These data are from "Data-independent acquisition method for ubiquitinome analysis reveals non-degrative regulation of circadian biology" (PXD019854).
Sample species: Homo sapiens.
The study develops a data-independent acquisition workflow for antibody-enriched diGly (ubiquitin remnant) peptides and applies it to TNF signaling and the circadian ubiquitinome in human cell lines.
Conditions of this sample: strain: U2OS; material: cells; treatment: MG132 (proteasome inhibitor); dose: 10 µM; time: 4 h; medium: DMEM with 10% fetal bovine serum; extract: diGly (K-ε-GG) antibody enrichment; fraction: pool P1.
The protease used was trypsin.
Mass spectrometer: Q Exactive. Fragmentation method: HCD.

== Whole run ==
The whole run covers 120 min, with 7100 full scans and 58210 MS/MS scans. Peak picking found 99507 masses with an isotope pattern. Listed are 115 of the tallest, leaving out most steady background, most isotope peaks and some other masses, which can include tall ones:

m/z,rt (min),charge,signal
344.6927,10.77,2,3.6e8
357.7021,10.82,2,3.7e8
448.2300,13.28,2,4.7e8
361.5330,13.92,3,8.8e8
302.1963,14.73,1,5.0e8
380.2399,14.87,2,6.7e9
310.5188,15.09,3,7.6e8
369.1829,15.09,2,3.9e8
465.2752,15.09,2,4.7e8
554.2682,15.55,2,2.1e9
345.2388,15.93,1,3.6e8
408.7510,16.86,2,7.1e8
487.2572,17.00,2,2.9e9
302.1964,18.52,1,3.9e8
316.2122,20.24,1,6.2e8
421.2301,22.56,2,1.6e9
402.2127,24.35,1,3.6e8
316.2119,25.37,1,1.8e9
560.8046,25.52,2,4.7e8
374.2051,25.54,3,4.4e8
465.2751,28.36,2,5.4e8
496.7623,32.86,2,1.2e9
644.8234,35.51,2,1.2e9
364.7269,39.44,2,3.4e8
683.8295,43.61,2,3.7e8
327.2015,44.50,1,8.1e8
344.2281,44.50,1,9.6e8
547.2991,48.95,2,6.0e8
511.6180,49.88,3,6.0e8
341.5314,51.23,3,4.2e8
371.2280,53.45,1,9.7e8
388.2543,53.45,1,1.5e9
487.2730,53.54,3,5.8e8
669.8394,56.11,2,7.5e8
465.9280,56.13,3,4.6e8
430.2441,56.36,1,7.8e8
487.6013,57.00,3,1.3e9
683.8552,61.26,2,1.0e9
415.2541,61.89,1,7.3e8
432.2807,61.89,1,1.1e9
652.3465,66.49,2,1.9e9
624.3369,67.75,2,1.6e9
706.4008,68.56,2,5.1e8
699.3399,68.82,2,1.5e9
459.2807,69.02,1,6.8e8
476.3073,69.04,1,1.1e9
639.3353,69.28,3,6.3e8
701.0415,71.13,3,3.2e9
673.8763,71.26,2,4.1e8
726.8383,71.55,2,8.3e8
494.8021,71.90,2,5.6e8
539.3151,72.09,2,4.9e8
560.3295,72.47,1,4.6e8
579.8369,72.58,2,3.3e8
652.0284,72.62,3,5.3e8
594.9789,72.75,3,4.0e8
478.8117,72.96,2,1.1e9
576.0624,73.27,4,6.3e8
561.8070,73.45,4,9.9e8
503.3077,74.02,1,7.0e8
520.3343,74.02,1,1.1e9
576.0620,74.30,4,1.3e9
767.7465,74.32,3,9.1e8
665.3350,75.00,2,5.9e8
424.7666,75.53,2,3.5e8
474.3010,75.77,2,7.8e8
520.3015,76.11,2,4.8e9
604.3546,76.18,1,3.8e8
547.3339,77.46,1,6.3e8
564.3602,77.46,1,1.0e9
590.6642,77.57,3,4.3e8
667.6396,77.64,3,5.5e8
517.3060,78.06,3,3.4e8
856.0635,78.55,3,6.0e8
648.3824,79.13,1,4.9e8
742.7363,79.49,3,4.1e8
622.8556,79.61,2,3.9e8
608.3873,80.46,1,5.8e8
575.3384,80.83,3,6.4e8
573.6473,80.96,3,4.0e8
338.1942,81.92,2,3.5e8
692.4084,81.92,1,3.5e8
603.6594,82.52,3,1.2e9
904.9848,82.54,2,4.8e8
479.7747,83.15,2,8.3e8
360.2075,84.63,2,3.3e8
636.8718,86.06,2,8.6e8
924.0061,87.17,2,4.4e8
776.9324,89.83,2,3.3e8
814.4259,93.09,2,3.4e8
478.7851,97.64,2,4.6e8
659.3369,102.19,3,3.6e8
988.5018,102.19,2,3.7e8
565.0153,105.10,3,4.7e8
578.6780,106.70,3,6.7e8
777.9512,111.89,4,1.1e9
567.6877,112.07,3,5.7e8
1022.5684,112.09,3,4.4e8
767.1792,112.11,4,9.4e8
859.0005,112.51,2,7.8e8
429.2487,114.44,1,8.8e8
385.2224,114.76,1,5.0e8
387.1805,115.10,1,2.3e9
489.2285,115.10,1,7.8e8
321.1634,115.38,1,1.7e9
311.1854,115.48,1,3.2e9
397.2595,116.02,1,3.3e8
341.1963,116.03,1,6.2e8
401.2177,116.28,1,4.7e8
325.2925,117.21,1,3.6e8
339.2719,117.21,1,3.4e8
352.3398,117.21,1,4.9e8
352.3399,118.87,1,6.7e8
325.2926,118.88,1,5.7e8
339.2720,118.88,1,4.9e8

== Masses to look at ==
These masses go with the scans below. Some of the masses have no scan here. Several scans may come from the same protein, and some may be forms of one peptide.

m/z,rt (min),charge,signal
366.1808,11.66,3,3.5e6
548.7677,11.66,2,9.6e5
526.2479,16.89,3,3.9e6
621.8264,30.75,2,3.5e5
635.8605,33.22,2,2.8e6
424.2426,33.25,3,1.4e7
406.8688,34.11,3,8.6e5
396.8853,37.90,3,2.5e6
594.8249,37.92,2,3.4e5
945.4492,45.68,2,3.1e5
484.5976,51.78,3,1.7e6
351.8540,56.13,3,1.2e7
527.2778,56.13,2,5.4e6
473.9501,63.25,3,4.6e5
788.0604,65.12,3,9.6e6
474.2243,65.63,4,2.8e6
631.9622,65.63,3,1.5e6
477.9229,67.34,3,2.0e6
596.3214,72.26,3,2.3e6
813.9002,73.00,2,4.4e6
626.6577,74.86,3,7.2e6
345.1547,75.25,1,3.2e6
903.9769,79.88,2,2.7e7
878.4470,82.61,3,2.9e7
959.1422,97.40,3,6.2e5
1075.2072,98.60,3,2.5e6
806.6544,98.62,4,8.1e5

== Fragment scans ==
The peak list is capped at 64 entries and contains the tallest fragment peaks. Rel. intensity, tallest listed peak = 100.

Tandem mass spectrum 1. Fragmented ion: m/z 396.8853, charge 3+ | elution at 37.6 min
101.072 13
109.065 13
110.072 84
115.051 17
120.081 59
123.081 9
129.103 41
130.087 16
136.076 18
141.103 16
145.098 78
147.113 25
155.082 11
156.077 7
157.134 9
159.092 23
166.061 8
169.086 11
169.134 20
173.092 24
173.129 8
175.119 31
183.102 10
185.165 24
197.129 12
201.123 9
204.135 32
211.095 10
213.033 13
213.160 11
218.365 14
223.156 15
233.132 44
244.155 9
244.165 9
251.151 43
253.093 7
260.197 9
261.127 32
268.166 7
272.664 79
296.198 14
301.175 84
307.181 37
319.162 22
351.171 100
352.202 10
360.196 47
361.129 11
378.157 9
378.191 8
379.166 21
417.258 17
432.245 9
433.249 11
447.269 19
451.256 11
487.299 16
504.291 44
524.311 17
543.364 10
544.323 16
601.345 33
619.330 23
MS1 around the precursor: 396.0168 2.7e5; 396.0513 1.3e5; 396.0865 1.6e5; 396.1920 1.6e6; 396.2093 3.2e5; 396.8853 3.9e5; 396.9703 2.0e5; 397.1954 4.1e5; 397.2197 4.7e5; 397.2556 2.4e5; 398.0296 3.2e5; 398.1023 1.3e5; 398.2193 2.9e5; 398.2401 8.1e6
Candidate peptides:
1) M(ox)LVLDPSK(gg)R [99%]
Source protein: Serine/threonine-protein kinase SIK2 (SIK2, Q9H0K1)
Fragment annotation: 175.12 -> y1; 197.13 -> b2-64; 233.13 -> a2; 261.13 -> b2; 296.20 -> b3-64; 301.18 -> y4^2; 360.20 -> b3; 417.26 -> y2; 504.29 -> y3; 524.31 -> b5-64; 601.35 -> y4

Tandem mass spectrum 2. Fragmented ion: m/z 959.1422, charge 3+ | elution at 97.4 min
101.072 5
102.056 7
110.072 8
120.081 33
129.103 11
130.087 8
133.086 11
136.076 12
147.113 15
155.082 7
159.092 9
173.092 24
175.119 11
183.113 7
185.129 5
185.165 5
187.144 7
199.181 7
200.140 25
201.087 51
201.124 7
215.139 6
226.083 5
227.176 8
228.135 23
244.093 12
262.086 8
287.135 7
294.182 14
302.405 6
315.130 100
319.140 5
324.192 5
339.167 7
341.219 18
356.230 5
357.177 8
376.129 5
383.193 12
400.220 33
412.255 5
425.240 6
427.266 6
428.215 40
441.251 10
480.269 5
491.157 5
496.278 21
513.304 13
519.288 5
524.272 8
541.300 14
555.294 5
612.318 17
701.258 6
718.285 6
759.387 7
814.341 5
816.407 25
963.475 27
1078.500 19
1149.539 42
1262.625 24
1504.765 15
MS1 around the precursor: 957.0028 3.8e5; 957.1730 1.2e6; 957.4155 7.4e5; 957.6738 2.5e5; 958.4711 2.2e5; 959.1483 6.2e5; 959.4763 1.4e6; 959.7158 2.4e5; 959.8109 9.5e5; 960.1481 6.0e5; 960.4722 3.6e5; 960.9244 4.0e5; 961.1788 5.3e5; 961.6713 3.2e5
Candidate peptides:
1) AENLLLDNNM(ox)NIK(gg)IADFGFGNFFK [99%]
Source protein: Serine/threonine-protein kinase SIK2 (SIK2, Q9H0K1)
Fragment annotation: 102.06 -> imm(E); 120.08 -> imm(F); 129.10 -> y1-18; 130.09 -> y1-17; 147.11 -> y1; 173.09 -> a2; 185.13 -> int(IA); 199.18 -> int(LL-28); 200.14 -> int(NL-28); 201.09 -> b2; 226.08 -> int(EN-18); 227.18 -> int(LL); 228.14 -> int(NL); 244.09 -> int(EN); 262.09 -> int(NM(ox)); 287.14 -> a3; 294.18 -> y2; 315.13 -> b3; 319.14 -> int(FGN); 339.17 -> int(ENL-18); 341.22 -> int(NLL); 356.23 -> int(IK(gg)); 357.18 -> int(ENL); 376.13 -> int(NNM(ox)); 400.22 -> a4; 427.27 -> int(K(gg)IA); 428.22 -> b4; 441.25 -> y3; 491.16 -> int(DNNM(ox)); 513.30 -> a5; 524.27 -> b5-17; 541.30 -> b5; 555.29 -> y4; 612.32 -> y5; 759.39 -> y6; 816.41 -> y7; 963.48 -> y8; 1078.50 -> y9; 1149.54 -> y10; 1262.63 -> y11; 1504.77 -> y12

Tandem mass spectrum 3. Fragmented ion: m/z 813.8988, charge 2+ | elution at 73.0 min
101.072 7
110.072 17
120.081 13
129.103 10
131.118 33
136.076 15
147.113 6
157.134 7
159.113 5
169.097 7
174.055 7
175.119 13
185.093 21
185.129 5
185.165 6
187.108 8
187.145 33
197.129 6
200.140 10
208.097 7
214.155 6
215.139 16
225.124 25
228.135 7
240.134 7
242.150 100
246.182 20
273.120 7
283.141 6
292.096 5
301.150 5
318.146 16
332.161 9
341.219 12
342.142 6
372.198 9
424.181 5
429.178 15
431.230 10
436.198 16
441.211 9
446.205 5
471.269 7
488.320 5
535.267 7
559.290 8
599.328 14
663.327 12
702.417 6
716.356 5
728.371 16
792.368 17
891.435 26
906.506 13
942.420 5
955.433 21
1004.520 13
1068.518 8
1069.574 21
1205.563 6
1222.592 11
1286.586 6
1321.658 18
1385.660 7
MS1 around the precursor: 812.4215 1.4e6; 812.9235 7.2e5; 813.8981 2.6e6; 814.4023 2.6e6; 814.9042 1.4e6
Candidate peptides:
1) IQVW(diox)LYEQVNM(ox)R [90%]
Source protein: Small nuclear ribonucleoprotein E (SNRPE, P62304)
Fragment annotation: 101.07 -> imm(Q); 136.08 -> imm(Y); 175.12 -> y1; 214.16 -> a2; 225.12 -> b2-17; 242.15 -> b2; 341.22 -> b3; 372.20 -> y3-64; 431.23 -> int(VW(diox)L); 436.20 -> y3; 446.21 -> int(QVW(diox)); 471.27 -> y4-64; 535.27 -> y4; 559.29 -> b4; 599.33 -> y5-64; 663.33 -> y5; 728.37 -> y6-64; 792.37 -> y6; 891.44 -> y7-64; 955.43 -> y7; 1004.52 -> y8-64; 1068.52 -> y8; 1222.59 -> y9-64; 1286.59 -> y9; 1321.66 -> y10-64; 1385.66 -> y10

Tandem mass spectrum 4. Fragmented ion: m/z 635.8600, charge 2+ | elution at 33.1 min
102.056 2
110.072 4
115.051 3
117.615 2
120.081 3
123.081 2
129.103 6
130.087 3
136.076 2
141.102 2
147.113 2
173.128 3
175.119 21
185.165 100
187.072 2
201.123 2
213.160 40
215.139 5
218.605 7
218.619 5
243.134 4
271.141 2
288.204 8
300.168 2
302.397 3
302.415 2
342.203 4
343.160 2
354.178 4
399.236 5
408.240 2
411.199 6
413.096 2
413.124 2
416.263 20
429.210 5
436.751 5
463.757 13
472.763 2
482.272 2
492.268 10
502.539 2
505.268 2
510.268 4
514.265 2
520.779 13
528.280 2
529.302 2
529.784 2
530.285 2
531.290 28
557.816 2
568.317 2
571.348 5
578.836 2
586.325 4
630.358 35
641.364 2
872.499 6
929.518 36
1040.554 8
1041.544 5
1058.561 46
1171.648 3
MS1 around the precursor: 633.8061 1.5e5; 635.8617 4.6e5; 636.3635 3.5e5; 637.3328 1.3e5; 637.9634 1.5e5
Candidate peptides:
1) VIEGK(gg)VDQIR [99%]
Source protein: Phospholipid-transporting ATPase IH (ATP11A, P98196)
Fragment annotation: 102.06 -> imm(E); 175.12 -> y1; 185.17 -> a2; 187.07 -> int(EG); 213.16 -> b2; 215.14 -> int(IE-28); 243.13 -> int(IE); 288.20 -> y2; 300.17 -> int(GK(gg)); 342.20 -> b3; 343.16 -> int(VDQ); 399.24 -> y3-17; 411.20 -> int(EGK(gg)-18); 416.26 -> y3; 429.21 -> int(EGK(gg)); 436.75 -> y6^2; 492.27 -> b8^2; 514.27 -> y4-17; 520.78 -> y8-18^2; 528.28 -> int(EGK(gg)V); 529.78 -> y8^2; 530.29 -> y8^2 iso1; 531.29 -> y4; 586.33 -> y9^2; 630.36 -> y5; 641.36 -> b5; 872.50 -> y6; 929.52 -> y7; 1040.55 -> y8-18; 1041.54 -> y8-17; 1058.56 -> y8; 1171.65 -> y9

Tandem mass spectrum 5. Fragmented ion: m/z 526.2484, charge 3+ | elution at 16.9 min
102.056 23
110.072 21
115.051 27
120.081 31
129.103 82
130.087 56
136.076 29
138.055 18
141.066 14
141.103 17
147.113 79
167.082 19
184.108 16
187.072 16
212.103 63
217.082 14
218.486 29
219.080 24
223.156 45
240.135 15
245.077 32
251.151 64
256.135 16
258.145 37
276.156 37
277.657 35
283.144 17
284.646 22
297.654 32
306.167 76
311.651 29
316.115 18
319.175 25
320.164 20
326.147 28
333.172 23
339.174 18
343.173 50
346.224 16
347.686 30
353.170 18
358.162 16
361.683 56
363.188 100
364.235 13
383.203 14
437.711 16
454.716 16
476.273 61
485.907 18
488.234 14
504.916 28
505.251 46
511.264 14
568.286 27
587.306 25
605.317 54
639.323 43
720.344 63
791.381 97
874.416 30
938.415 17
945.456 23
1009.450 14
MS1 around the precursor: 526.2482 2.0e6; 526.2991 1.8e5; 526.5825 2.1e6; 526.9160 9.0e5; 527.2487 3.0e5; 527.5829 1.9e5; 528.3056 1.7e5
Candidate peptides:
1) PNNK(gg)AM(ox)ADELSEK [99%]
Source protein: Caveolin-1 (CAV1, Q03135)
Fragment annotation: 102.06 -> imm(E); 129.10 -> y1-18; 130.09 -> y1-17; 147.11 -> y1; 184.11 -> a2; 187.07 -> int(AD); 212.10 -> b2; 217.08 -> int(SE); 219.08 -> int(AM(ox)); 245.08 -> int(DE); 258.15 -> y2-18; 276.16 -> y2; 284.65 -> b4^2; 311.65 -> b5-17^2; 316.12 -> int(ADE); 320.16 -> b5^2; 326.15 -> b3; 358.16 -> int(DEL); 363.19 -> y3; 476.27 -> y4; 504.92 -> precursor-64^3; 505.25 -> precursor-64^3 iso1; 568.29 -> b4; 587.31 -> y5-18; 605.32 -> y5; 639.32 -> b5; 720.34 -> y6; 791.38 -> y7; 874.42 -> y8-64; 938.42 -> y8; 945.46 -> y9-64; 1009.45 -> y9

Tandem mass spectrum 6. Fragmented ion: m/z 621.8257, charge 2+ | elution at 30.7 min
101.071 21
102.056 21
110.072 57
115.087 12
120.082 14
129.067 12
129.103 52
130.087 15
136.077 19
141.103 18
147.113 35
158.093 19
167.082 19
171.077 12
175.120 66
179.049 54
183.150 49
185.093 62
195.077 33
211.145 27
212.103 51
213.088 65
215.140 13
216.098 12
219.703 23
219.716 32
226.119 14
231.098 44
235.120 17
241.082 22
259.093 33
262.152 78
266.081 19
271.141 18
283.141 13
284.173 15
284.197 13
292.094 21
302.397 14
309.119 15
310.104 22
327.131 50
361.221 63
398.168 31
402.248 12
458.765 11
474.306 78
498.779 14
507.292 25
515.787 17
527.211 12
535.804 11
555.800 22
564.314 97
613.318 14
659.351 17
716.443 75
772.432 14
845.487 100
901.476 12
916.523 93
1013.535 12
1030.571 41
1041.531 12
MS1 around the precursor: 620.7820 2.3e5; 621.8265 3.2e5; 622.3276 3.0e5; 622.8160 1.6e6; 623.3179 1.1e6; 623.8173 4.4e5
Candidate peptides:
1) DPNAEK(gg)LVSR [99%]
Source protein: Little elongation complex subunit 2 (ICE2, Q659A1)
Fragment annotation: 102.06 -> imm(E); 158.09 -> y1-17; 175.12 -> y1; 185.09 -> a2; 195.08 -> b2-18; 212.10 -> int(PN); 213.09 -> b2; 262.15 -> y2; 283.14 -> int(PNA); 309.12 -> b3-18; 310.10 -> b3-17; 327.13 -> b3; 361.22 -> y3; 398.17 -> b4; 458.77 -> y7^2; 474.31 -> y4; 515.79 -> y8^2; 527.21 -> b5; 555.80 -> y9-17^2; 564.31 -> y9^2; 613.32 -> precursor-17^2; 716.44 -> y5; 845.49 -> y6; 916.52 -> y7; 1013.54 -> y8-17; 1030.57 -> y8

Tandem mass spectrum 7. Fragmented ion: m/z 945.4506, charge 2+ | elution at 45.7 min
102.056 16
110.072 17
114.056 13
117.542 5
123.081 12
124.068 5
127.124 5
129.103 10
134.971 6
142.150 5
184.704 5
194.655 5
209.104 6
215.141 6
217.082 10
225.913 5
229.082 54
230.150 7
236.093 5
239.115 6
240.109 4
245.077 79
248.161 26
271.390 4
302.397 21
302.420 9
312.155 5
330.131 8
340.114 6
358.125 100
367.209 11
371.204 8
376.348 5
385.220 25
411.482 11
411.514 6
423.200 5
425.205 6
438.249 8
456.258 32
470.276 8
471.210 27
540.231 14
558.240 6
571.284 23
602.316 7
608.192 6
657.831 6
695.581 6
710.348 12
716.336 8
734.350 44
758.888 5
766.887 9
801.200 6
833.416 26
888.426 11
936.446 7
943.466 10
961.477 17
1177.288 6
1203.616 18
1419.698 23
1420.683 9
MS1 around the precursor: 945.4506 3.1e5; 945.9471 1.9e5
Candidate peptides:
1) (ac)-ADELSEK(gg)QVYDAHTK [99%]
Source protein: Caveolin-1 (CAV1, Q03135)
Fragment annotation: 102.06 -> imm(E); 110.07 -> imm(H); 114.06 -> b1; 129.10 -> y1-18; 209.10 -> int(AH); 217.08 -> int(SE); 229.08 -> b2; 230.15 -> y2-18; 239.12 -> int(HT); 245.08 -> int(DE); 248.16 -> y2; 330.13 -> a3; 340.11 -> b3-18; 358.13 -> b3; 367.21 -> y3-18; 371.20 -> int(K(gg)Q); 385.22 -> y3; 438.25 -> y4-18; 456.26 -> y4; 470.28 -> int(K(gg)QV); 471.21 -> b4; 540.23 -> b5-18; 558.24 -> b5; 571.28 -> y5; 602.32 -> y9^2; 657.83 -> y10-18^2; 710.35 -> y11^2; 716.34 -> y6-18; 734.35 -> y6; 766.89 -> y12^2; 833.42 -> y7; 936.45 -> precursor-18^2; 943.47 -> y8-18; 961.48 -> y8; 1203.62 -> y9; 1419.70 -> y11

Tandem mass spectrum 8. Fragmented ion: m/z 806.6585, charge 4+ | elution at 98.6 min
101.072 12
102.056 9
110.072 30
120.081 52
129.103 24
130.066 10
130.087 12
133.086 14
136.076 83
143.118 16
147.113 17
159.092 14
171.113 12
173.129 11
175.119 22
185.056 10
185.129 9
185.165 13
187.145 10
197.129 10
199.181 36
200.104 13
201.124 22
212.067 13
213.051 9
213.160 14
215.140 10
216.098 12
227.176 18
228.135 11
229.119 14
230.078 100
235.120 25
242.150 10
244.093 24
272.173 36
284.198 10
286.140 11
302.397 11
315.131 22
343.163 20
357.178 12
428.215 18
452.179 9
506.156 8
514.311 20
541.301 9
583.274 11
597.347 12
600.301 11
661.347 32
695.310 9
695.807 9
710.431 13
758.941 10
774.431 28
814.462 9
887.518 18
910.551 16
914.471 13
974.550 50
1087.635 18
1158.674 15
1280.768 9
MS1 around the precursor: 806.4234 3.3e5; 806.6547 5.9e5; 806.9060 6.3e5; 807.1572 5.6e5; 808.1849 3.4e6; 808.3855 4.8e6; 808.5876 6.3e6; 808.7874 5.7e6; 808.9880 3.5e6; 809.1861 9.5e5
Candidate peptides:
1) DNLSGLSADM(ox)QDYGLIIDGAALSLIM(ox)K(gg)PR [90%]
Source protein: Phospholipid-transporting ATPase IH (ATP11A, P98196)
Fragment annotation: 101.07 -> imm(Q); 136.08 -> imm(Y); 143.12 -> int(GL-28); 171.11 -> int(GL); 173.13 -> int(LS-28); 175.12 -> y1; 185.13 -> int(AL); 199.18 -> int(LI-28); 200.10 -> int(GAA); 201.12 -> int(LS); 212.07 -> b2-18; 213.05 -> b2-17; 216.10 -> int(QD-28); 227.18 -> int(LI); 228.14 -> int(NL); 229.12 -> int(ID); 230.08 -> b2; 244.09 -> int(QD); 272.17 -> y2; 284.20 -> int(GLI); 286.14 -> int(IDG); 315.13 -> int(DGAA); 343.16 -> b3; 357.18 -> int(IDGA); 506.16 -> int(DM(ox)QD); 514.31 -> y3; 583.27 -> b6-17; 597.35 -> y4-64; 600.30 -> b6; 661.35 -> y4; 710.43 -> y5-64; 774.43 -> y5; 814.46 -> y14^2; 887.52 -> y6; 910.55 -> y7-64; 974.55 -> y7; 1087.64 -> y8; 1158.67 -> y9

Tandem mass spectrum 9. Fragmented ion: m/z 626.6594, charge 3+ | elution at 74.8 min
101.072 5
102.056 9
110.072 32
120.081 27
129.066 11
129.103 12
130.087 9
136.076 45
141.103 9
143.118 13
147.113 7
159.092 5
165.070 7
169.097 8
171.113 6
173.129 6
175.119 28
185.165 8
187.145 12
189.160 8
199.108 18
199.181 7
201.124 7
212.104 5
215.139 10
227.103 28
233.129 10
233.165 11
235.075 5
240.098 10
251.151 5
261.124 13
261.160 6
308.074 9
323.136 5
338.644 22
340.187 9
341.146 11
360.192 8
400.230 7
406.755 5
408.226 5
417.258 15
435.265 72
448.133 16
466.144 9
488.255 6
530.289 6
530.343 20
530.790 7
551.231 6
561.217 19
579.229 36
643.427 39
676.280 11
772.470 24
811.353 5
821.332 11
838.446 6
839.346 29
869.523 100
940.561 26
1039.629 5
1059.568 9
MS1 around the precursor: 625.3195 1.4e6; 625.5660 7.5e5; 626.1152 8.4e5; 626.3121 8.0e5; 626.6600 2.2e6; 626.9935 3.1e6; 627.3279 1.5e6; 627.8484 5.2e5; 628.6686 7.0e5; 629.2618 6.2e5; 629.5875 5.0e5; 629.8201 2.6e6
Candidate peptides:
1) M(ox)C(cam)GTLPYVAPELLK(gg)R [99%]
Source protein: Serine/threonine-protein kinase Chk1 (CHEK1, O14757)
Fragment annotation: 102.06 -> imm(E); 136.08 -> imm(Y); 141.10 -> int(AP-28); 143.12 -> int(VA-28); 169.10 -> int(AP); 171.11 -> int(VA); 175.12 -> y1; 187.15 -> int(TL-28); 199.11 -> int(PE-28); 215.14 -> int(TL); 227.10 -> int(PE); 233.13 -> int(PY-28); 261.12 -> int(PY); 308.07 -> b2; 340.19 -> int(PEL); 360.19 -> int(PYV); 400.23 -> y2-17; 417.26 -> y2; 435.27 -> y6^2; 448.13 -> b4-18; 466.14 -> b4; 530.34 -> y3; 551.23 -> a5; 561.22 -> b5-18; 579.23 -> b5; 643.43 -> y4; 676.28 -> b6; 772.47 -> y5; 811.35 -> a7; 821.33 -> b7-18; 839.35 -> b7; 869.52 -> y6; 940.56 -> y7; 1039.63 -> y8

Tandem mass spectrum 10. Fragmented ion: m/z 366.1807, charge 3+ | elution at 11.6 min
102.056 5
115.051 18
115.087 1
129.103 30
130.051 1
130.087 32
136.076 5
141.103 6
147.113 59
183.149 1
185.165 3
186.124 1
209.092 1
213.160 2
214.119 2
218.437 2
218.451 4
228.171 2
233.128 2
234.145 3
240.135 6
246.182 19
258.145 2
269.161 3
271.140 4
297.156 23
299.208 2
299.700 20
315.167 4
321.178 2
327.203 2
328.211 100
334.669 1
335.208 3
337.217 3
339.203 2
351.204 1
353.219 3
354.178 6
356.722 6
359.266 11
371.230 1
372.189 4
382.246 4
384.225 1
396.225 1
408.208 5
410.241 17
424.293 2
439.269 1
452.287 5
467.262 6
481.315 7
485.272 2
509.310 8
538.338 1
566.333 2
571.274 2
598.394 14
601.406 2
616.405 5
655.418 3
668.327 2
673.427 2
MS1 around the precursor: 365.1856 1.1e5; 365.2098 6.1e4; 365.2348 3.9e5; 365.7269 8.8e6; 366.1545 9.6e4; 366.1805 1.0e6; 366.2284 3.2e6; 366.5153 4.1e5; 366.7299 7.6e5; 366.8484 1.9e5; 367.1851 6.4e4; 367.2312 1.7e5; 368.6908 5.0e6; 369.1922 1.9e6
Candidate peptides:
1) GK(gg)EPYSSSK [99%]
Source protein: 3-keto-steroid reductase/17-beta-hydroxysteroid dehydrogenase 7 (HSD17B7, P56937)
Fragment annotation: 102.06 -> imm(E); 129.10 -> y1-18; 130.09 -> y1-17; 136.08 -> imm(Y); 147.11 -> y1; 234.15 -> y2; 321.18 -> y3; 334.67 -> y6^2; 408.21 -> y4; 571.27 -> y5; 668.33 -> y6

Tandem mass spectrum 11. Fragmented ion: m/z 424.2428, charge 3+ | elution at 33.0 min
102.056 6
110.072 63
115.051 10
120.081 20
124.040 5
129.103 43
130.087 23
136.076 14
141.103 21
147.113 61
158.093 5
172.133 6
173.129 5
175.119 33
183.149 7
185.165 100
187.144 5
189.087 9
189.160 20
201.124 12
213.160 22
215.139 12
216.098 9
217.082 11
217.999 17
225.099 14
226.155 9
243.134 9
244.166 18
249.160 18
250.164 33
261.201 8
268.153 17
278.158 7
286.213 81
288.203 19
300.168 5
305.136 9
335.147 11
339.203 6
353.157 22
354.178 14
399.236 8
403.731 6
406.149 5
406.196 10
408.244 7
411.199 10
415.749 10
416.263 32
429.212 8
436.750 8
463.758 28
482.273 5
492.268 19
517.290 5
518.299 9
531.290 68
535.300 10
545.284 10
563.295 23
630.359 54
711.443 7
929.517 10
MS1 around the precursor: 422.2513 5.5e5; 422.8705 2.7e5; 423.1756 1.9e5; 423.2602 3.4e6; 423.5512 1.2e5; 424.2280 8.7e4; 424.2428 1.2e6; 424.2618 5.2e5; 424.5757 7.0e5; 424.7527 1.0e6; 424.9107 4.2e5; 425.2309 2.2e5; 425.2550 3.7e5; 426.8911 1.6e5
Same neutral mass as scan 4, at another charge and at about the same time. Shared peaks include that scan's b2, y1, y2, y3, y4, y5, y6^2 and y7.
Candidate peptides:
1) VIEGK(gg)VDQIR [99%]
Source protein: Phospholipid-transporting ATPase IH (ATP11A, P98196)
Fragment annotation: 102.06 -> imm(E); 158.09 -> y1-17; 175.12 -> y1; 185.17 -> a2; 213.16 -> b2; 288.20 -> y2; 399.24 -> y3-17; 411.20 -> int(EGK(gg)-18); 416.26 -> y3; 429.21 -> int(EGK(gg)); 436.75 -> y6^2; 531.29 -> y4; 630.36 -> y5; 929.52 -> y7

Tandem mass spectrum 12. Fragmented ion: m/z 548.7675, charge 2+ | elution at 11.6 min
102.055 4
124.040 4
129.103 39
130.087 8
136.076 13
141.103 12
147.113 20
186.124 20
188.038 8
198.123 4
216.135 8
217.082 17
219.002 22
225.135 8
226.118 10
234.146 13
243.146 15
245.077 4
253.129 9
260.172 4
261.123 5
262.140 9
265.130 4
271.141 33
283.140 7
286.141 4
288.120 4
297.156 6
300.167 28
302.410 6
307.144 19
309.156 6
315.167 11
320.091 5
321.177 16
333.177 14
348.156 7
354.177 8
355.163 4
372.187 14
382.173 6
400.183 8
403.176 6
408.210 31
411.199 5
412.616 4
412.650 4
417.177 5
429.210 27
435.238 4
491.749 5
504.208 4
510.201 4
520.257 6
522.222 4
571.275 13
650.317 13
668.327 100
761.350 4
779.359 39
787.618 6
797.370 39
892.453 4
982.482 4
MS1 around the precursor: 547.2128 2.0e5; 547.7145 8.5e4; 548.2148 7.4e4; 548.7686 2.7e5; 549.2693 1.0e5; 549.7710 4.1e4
The same neutral mass as scan 10, in a different charge state and at about the same time. Recurring here: scan 10's y1, y2, y3, y4, y5 and y6.
Candidate peptides:
1) GK(gg)EPYSSSK [99%]
Source protein: 3-keto-steroid reductase/17-beta-hydroxysteroid dehydrogenase 7 (HSD17B7, P56937)
Fragment annotation: 102.06 -> imm(E); 129.10 -> y1-18; 130.09 -> y1-17; 136.08 -> imm(Y); 147.11 -> y1; 216.14 -> y2-18; 234.15 -> y2; 261.12 -> int(PY); 283.14 -> b2-17; 286.14 -> y5^2; 300.17 -> b2; 321.18 -> y3; 348.16 -> int(PYS); 354.18 -> int(K(gg)E-18); 372.19 -> int(K(gg)E); 408.21 -> y4; 411.20 -> b3-18; 429.21 -> b3; 520.26 -> y8^2; 522.22 -> int(PYSSS); 571.28 -> y5; 650.32 -> y6-18; 668.33 -> y6; 779.36 -> y7-18; 797.37 -> y7

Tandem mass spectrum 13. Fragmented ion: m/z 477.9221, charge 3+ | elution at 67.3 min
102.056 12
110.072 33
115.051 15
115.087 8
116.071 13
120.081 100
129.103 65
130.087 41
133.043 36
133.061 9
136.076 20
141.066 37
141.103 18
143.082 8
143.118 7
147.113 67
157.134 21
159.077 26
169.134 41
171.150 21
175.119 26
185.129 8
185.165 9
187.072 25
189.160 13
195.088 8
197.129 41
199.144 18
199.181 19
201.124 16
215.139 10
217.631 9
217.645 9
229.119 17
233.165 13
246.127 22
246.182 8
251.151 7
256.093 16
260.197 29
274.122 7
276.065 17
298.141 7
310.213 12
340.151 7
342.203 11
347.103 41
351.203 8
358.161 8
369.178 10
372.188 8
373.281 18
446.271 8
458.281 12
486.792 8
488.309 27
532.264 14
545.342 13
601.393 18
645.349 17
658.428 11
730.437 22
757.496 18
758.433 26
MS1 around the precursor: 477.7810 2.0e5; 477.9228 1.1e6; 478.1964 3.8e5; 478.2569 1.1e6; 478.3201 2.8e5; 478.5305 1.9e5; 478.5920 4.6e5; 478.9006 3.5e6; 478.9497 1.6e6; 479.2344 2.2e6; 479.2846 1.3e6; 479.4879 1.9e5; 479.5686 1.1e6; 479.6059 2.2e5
Candidate peptides:
1) ADC(cam)IK(gg)EIDLLK [99%]
Source protein: Serine/threonine-protein kinase Nek7 (NEK7, Q8TDX7)
Fragment annotation: 102.06 -> imm(E); 129.10 -> y1-18; 130.09 -> y1-17; 133.04 -> imm(C(cam)); 147.11 -> y1; 159.08 -> a2; 187.07 -> b2; 260.20 -> y2; 340.15 -> int(EID-18); 342.20 -> int(IDL); 347.10 -> b3; 358.16 -> int(EID); 373.28 -> y3; 486.79 -> y7^2; 488.31 -> y4; 601.39 -> y5; 730.44 -> y6

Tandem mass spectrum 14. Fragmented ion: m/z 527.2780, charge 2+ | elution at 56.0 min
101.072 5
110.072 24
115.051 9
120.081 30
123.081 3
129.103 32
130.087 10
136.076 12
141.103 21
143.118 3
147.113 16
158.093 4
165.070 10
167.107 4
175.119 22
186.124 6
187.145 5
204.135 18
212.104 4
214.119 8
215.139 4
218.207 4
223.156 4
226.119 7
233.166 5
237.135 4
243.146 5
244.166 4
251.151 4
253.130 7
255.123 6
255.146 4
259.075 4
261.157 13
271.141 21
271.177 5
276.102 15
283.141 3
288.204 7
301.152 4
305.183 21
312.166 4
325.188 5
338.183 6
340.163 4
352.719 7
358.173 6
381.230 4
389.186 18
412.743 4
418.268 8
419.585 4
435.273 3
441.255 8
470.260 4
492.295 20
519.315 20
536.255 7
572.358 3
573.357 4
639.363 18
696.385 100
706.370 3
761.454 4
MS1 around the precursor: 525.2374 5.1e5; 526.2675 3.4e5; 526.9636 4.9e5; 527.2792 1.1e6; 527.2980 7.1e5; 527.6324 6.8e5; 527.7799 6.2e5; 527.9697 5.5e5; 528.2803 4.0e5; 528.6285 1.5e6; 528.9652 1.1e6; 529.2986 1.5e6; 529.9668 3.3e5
Candidate peptides:
1) DK(gg)GFGFIR [99%]
Source protein: Non-POU domain-containing octamer-binding protein (NONO, Q15233)
Fragment annotation: 120.08 -> imm(F); 158.09 -> y1-17; 175.12 -> y1; 271.18 -> y2-17; 288.20 -> y2; 340.16 -> b2-18; 358.17 -> b2; 435.27 -> y3; 492.30 -> y4; 639.36 -> y5; 696.39 -> y6

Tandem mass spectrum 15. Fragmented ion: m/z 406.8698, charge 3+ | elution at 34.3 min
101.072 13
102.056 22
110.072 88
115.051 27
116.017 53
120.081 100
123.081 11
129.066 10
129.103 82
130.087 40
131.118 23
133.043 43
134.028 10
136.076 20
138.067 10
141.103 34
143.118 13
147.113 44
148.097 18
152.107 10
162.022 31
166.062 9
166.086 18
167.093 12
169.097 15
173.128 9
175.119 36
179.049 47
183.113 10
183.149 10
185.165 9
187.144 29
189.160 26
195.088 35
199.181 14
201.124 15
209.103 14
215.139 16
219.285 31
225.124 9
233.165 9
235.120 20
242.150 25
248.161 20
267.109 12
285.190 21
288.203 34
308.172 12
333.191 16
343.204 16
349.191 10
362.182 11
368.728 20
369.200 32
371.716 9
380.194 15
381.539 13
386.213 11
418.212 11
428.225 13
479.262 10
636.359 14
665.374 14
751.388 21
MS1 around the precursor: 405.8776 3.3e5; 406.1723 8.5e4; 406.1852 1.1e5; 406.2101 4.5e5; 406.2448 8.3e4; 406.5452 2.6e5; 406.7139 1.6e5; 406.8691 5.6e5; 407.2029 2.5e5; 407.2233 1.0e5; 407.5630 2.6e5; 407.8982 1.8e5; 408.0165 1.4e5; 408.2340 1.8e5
Candidate peptides: none found

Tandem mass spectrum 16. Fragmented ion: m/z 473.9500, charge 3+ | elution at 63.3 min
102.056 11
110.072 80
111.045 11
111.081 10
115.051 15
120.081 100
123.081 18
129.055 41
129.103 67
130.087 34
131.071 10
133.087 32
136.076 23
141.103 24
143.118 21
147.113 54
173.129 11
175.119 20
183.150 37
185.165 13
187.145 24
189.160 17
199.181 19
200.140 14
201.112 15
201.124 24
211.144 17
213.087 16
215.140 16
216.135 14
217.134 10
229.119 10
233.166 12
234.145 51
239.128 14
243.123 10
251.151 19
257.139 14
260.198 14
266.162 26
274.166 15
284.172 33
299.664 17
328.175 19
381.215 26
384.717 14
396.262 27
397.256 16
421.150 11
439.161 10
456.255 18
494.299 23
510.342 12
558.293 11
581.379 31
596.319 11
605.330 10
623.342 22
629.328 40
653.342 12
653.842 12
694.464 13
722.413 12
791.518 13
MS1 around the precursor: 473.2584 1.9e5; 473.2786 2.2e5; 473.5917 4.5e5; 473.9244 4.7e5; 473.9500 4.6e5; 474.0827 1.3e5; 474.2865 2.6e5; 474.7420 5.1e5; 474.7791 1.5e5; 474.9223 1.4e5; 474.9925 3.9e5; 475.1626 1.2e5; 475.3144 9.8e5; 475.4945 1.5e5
Candidate peptides:
1) K(gg)IDSAPLALLHK [99%]
Source protein: Serine/threonine-protein kinase Chk1 (CHEK1, O14757)
Fragment annotation: 110.07 -> imm(H); 129.10 -> y1-18; 130.09 -> y1-17; 147.11 -> y1; 266.16 -> y2-18; 284.17 -> y2; 396.26 -> y7^2; 397.26 -> y3; 510.34 -> y4; 558.29 -> b4; 581.38 -> y5; 629.33 -> b5; 694.46 -> y6; 791.52 -> y7

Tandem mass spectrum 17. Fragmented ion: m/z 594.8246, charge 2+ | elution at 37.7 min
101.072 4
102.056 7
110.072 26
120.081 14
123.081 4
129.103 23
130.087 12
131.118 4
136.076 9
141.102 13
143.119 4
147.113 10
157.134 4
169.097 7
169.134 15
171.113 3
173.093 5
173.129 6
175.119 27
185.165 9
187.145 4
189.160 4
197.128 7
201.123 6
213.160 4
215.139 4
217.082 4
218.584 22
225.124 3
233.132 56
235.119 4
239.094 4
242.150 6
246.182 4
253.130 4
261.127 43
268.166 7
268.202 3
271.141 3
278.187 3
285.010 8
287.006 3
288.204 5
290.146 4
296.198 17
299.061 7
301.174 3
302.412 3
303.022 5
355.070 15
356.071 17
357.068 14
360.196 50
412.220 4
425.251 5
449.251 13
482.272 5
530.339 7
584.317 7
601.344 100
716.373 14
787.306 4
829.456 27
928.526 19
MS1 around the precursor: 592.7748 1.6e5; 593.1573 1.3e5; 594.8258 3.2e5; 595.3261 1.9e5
The same neutral mass as scan 1, at another charge and at about the same time. The peaks in common include that scan's b2, b3, y1, y4 and y4^2.
Candidate peptides:
1) M(ox)LVLDPSK(gg)R [99%]
Source protein: Serine/threonine-protein kinase SIK2 (SIK2, Q9H0K1)
Fragment annotation: 175.12 -> y1; 185.17 -> int(LV-28); 197.13 -> b2-64; 213.16 -> int(LV); 233.13 -> a2; 261.13 -> b2; 296.20 -> b3-64; 301.17 -> y4^2; 360.20 -> b3; 584.32 -> y4-17; 601.34 -> y4; 716.37 -> y5; 829.46 -> y6; 928.53 -> y7

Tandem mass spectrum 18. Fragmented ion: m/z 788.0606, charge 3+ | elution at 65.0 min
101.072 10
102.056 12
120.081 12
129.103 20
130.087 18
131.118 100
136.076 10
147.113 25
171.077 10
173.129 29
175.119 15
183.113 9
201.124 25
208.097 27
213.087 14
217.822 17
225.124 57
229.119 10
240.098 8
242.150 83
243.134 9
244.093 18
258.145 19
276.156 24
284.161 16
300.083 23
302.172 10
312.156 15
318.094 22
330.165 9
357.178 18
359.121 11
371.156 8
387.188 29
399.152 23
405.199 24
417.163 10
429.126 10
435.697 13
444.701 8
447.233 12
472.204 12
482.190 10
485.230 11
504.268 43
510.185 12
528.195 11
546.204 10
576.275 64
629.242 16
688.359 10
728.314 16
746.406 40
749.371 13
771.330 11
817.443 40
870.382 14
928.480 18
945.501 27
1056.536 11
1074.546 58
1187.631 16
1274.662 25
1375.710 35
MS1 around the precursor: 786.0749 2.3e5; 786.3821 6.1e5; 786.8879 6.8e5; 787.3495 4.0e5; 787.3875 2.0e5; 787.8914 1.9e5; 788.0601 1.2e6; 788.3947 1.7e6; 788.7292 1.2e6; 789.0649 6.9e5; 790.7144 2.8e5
Candidate peptides:
1) LQDDSVETVTSIEQAK(gg)VEEK [99%]
Source protein: Protein farnesyltransferase subunit beta (FNTB, P49356)
Fragment annotation: 101.07 -> imm(Q); 102.06 -> imm(E); 129.10 -> y1-18; 130.09 -> y1-17; 147.11 -> y1; 173.13 -> int(TV-28); 183.11 -> int(TV-18); 201.12 -> int(TV); 225.12 -> b2-17; 229.12 -> int(VE); 242.15 -> b2; 243.13 -> int(IE); 244.09 -> int(QD); 258.15 -> y2-18; 276.16 -> y2; 284.16 -> int(TVT-18); 300.08 -> int(DDS-18); 302.17 -> int(TVT); 312.16 -> int(VET-18); 318.09 -> int(DDS); 330.17 -> int(VET); 357.18 -> b3; 359.12 -> int(QDD); 387.19 -> y3-18; 405.20 -> y3; 417.16 -> int(DDSV); 472.20 -> b4; 504.27 -> y4; 688.36 -> y11^2; 746.41 -> y5; 817.44 -> y6; 870.38 -> b8-18; 928.48 -> y7-17; 945.50 -> y7; 1056.54 -> y8-18; 1074.55 -> y8; 1187.63 -> y9; 1274.66 -> y10; 1375.71 -> y11

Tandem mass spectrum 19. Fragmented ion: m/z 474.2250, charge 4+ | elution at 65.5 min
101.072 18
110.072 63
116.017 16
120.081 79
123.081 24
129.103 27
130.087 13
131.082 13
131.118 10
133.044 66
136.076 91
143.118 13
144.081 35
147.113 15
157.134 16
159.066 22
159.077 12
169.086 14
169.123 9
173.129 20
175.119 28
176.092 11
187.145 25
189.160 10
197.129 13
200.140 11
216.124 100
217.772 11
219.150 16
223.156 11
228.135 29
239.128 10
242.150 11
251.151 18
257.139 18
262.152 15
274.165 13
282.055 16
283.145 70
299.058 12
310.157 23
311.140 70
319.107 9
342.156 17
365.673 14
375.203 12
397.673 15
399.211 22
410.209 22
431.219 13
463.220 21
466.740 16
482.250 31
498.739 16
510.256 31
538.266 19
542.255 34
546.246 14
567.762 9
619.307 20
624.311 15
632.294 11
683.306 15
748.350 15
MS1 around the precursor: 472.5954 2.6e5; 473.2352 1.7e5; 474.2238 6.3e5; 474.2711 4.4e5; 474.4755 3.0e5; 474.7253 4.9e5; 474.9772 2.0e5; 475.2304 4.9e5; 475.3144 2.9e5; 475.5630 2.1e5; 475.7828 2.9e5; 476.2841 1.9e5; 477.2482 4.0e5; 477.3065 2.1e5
Candidate peptides:
1) YFVQLC(cam)SALEHM(ox)HSR [99%]
Source protein: Serine/threonine-protein kinase Nek7 (NEK7, Q8TDX7)
Fragment annotation: 101.07 -> imm(Q); 110.07 -> imm(H); 120.08 -> imm(F); 131.08 -> int(SA-28); 133.04 -> imm(C(cam)); 136.08 -> imm(Y); 159.08 -> int(SA); 175.12 -> y1; 200.14 -> int(VQ-28); 228.14 -> int(VQ); 242.15 -> int(QL); 262.15 -> y2; 283.15 -> a2; 310.16 -> y5-64^2; 311.14 -> b2; 319.11 -> int(C(cam)SA); 342.16 -> y5^2; 375.20 -> int(FVQ); 397.67 -> y6-18^2; 399.21 -> y3; 410.21 -> b3; 431.22 -> y7-64^2; 463.22 -> y7^2; 466.74 -> y8-64^2; 482.25 -> y4-64; 498.74 -> y8^2; 510.26 -> y9-64^2; 538.27 -> b4; 542.26 -> y9^2; 546.25 -> y4; 619.31 -> y5-64; 683.31 -> y5; 748.35 -> y6-64

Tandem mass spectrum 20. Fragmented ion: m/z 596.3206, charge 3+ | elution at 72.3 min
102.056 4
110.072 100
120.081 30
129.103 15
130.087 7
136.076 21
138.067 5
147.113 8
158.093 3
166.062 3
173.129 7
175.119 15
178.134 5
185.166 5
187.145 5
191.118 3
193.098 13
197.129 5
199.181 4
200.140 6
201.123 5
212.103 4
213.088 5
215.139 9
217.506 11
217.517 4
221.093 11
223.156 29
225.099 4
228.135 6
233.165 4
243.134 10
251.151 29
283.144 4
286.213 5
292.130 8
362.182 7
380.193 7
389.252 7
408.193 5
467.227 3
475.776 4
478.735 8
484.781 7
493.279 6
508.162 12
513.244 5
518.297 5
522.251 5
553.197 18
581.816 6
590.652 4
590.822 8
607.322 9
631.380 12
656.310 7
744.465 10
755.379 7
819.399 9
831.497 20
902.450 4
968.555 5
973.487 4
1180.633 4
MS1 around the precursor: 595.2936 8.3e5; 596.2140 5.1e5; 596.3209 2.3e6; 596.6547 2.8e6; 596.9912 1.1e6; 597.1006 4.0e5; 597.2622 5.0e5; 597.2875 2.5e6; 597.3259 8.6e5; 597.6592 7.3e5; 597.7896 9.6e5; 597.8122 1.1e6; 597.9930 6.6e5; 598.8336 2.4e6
Candidate peptides:
1) HLEINPDHSIIETLR [99%]
Source protein: Heat shock protein HSP 90-alpha (HSP90AA1, P07900)
Fragment annotation: 102.06 -> imm(E); 110.07 -> imm(H); 158.09 -> y1-17; 173.13 -> int(SI-28); 175.12 -> y1; 187.15 -> int(TL-28); 197.13 -> int(TL-18); 200.14 -> int(IN-28); 201.12 -> int(SI); 212.10 -> int(NP); 213.09 -> int(PD); 215.14 -> int(TL); 223.16 -> a2; 225.10 -> int(HS); 228.14 -> int(IN); 243.13 -> int(LE); 251.15 -> b2; 362.18 -> b3-18; 380.19 -> b3; 389.25 -> y3; 475.78 -> y8-18^2; 478.74 -> b8^2; 484.78 -> y8^2; 493.28 -> b4; 513.24 -> b9-18^2; 518.30 -> y4; 522.25 -> b9^2; 581.82 -> y10-18^2; 590.65 -> precursor-17^3; 590.82 -> y10^2; 607.32 -> b5; 631.38 -> y5; 744.47 -> y6; 819.40 -> b7; 831.50 -> y7; 968.56 -> y8; 1180.63 -> y10

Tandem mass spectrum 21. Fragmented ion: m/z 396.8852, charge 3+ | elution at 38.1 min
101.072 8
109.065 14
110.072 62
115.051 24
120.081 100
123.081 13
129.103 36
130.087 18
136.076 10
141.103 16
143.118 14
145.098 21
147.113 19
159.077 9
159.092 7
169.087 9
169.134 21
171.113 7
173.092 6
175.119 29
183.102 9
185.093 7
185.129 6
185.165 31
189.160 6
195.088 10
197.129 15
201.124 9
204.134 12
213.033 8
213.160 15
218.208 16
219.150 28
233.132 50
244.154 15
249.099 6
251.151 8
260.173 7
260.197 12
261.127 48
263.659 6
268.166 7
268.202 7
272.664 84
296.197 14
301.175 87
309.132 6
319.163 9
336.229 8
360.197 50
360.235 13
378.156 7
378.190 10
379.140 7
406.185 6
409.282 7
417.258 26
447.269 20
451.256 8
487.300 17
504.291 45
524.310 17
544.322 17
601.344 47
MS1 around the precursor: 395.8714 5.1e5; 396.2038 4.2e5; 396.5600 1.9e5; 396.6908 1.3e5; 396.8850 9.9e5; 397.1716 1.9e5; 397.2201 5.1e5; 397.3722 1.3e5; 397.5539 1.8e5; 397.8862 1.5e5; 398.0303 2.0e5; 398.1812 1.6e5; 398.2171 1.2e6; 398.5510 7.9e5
Same precursor as scan 1. Shared peaks include that scan's b2, b3, y1, y2, y3, y4 and y4^2.
Candidate peptides:
1) M(ox)LVLDPSK(gg)R [99%]
Source protein: Serine/threonine-protein kinase SIK2 (SIK2, Q9H0K1)
Fragment annotation: 175.12 -> y1; 197.13 -> b2-64; 233.13 -> a2; 261.13 -> b2; 296.20 -> b3-64; 301.18 -> y4^2; 360.20 -> b3; 409.28 -> b4-64; 417.26 -> y2; 504.29 -> y3; 524.31 -> b5-64; 601.34 -> y4

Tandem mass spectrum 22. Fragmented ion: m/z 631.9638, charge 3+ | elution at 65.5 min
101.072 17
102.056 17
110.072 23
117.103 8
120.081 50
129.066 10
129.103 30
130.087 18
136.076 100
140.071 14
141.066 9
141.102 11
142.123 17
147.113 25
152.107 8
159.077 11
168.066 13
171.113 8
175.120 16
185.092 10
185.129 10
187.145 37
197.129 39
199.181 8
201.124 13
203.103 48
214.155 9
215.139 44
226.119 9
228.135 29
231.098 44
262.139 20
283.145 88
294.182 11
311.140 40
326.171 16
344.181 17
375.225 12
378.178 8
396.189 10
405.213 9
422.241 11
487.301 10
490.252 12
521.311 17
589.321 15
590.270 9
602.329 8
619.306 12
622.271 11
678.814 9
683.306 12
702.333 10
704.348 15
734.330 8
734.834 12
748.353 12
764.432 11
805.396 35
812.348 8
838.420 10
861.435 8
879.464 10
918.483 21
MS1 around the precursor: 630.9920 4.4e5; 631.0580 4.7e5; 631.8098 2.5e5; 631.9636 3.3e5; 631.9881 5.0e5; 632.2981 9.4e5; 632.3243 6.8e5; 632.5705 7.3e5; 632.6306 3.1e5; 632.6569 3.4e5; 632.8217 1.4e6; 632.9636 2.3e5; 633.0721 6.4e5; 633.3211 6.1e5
Same neutral mass as scan 19, at another charge and at about the same time. The peaks in common include that scan's b2, y1 and y5.
Candidate peptides:
1) YFVQLC(cam)SALEHM(ox)HSR [99%]
Source protein: Serine/threonine-protein kinase Nek7 (NEK7, Q8TDX7)
Fragment annotation: 101.07 -> imm(Q); 102.06 -> imm(E); 110.07 -> imm(H); 120.08 -> imm(F); 136.08 -> imm(Y); 175.12 -> y1; 283.15 -> a2; 311.14 -> b2; 590.27 -> y10-64^2; 619.31 -> y5-64; 622.27 -> y10^2; 678.81 -> y11^2; 683.31 -> y5; 734.33 -> y12-17^2; 734.83 -> y12-17^2 iso1; 748.35 -> y6-64; 812.35 -> y6; 861.44 -> y7-64

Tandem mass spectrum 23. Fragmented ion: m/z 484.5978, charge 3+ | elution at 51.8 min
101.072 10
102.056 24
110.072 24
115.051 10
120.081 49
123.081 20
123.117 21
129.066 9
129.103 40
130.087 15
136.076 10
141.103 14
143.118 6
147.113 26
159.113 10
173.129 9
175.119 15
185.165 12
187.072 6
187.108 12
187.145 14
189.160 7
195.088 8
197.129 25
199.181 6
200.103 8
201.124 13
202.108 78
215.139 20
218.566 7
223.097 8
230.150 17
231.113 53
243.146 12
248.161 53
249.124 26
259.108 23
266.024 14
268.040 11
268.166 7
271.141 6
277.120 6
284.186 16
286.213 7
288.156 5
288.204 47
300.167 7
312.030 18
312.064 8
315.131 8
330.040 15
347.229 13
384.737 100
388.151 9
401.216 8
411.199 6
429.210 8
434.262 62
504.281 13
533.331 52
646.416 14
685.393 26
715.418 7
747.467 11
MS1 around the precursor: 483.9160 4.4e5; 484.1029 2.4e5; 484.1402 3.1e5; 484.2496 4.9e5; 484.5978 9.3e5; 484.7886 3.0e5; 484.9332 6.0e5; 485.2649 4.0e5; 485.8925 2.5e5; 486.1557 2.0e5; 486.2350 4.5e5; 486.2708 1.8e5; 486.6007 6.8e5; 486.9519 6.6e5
Candidate peptides:
1) EFEGK(gg)TLVSVTK [99%]
Source protein: Heat shock protein HSP 90-alpha (HSP90AA1, P07900) (or a close relative)
Fragment annotation: 102.06 -> a1; 120.08 -> imm(F); 129.10 -> y1-18; 130.09 -> y1-17; 147.11 -> y1; 230.15 -> y2-18; 248.16 -> y2; 249.12 -> a2; 259.11 -> b2-18; 277.12 -> b2; 288.16 -> int(SVT); 347.23 -> y3; 388.15 -> b3-18; 401.22 -> int(GK(gg)T); 411.20 -> int(EGK(gg)-18); 429.21 -> int(EGK(gg)); 434.26 -> y4; 533.33 -> y5; 646.42 -> y6; 747.47 -> y7

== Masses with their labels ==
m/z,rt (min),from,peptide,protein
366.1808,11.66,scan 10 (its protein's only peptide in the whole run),GK(gg)EPYSSSK,HSD17B7 (rests on one peptide)
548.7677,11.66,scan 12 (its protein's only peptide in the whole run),GK(gg)EPYSSSK,HSD17B7 (rests on one peptide)
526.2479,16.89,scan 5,PNNK(gg)AM(ox)ADELSEK,CAV1
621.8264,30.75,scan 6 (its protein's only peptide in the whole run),DPNAEK(gg)LVSR,ICE2 (rests on one peptide)
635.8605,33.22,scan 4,VIEGK(gg)VDQIR,ATP11A
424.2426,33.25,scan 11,VIEGK(gg)VDQIR,ATP11A
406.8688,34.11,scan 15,unknown,-
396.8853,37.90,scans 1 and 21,M(ox)LVLDPSK(gg)R,SIK2
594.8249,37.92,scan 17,M(ox)LVLDPSK(gg)R,SIK2
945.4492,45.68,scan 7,(ac)-ADELSEK(gg)QVYDAHTK,CAV1
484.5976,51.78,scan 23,EFEGK(gg)TLVSVTK,HSP90AA1 (or a close relative)
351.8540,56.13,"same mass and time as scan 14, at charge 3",DK(gg)GFGFIR,NONO
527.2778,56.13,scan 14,DK(gg)GFGFIR,NONO
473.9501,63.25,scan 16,K(gg)IDSAPLALLHK,CHEK1
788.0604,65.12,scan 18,LQDDSVETVTSIEQAK(gg)VEEK,FNTB
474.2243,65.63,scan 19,YFVQLC(cam)SALEHM(ox)HSR,NEK7
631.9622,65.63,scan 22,YFVQLC(cam)SALEHM(ox)HSR,NEK7
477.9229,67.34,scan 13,ADC(cam)IK(gg)EIDLLK,NEK7
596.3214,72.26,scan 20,HLEINPDHSIIETLR,HSP90AA1
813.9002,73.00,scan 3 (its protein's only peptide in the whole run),IQVW(diox)LYEQVNM(ox)R,SNRPE (rests on one peptide)
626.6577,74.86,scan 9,M(ox)C(cam)GTLPYVAPELLK(gg)R,CHEK1
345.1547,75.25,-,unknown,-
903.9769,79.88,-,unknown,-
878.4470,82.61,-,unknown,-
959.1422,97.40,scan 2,AENLLLDNNM(ox)NIK(gg)IADFGFGNFFK,SIK2
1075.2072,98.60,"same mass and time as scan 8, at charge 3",DNLSGLSADM(ox)QDYGLIIDGAALSLIM(ox)K(gg)PR,ATP11A
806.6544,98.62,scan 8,DNLSGLSADM(ox)QDYGLIIDGAALSLIM(ox)K(gg)PR,ATP11A

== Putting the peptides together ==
- Scans 1, 2, 17 and 21: 2 peptides of Serine/threonine-protein kinase SIK2 (SIK2, Q9H0K1). These scans cover residues 145-168 and 251-259 of its 926 residues.
- Scans 4, 8 and 11: 2 peptides of Phospholipid-transporting ATPase IH (ATP11A, P98196). These scans cover residues 586-595 and 744-772 of its 1134 residues.
- Scans 5 and 7: 2 peptides of Caveolin-1 (CAV1, Q03135). These scans cover residues 27-47 of its 178 residues.
- Scans 9 and 16: 2 peptides of Serine/threonine-protein kinase Chk1 (CHEK1, O14757). These scans cover residues 167-181 and 233-244 of its 476 residues.
- Scans 13, 19 and 22: 2 peptides of Serine/threonine-protein kinase Nek7 (NEK7, Q8TDX7). These scans cover residues 77-87 and 141-155 of its 302 residues.
- Scans 20 and 23: 2 peptides of Heat shock protein HSP 90-alpha (HSP90AA1, P07900). These scans cover residues 535-546 and 633-647 of its 732 residues. 1 of the peptides could also come from a close relative.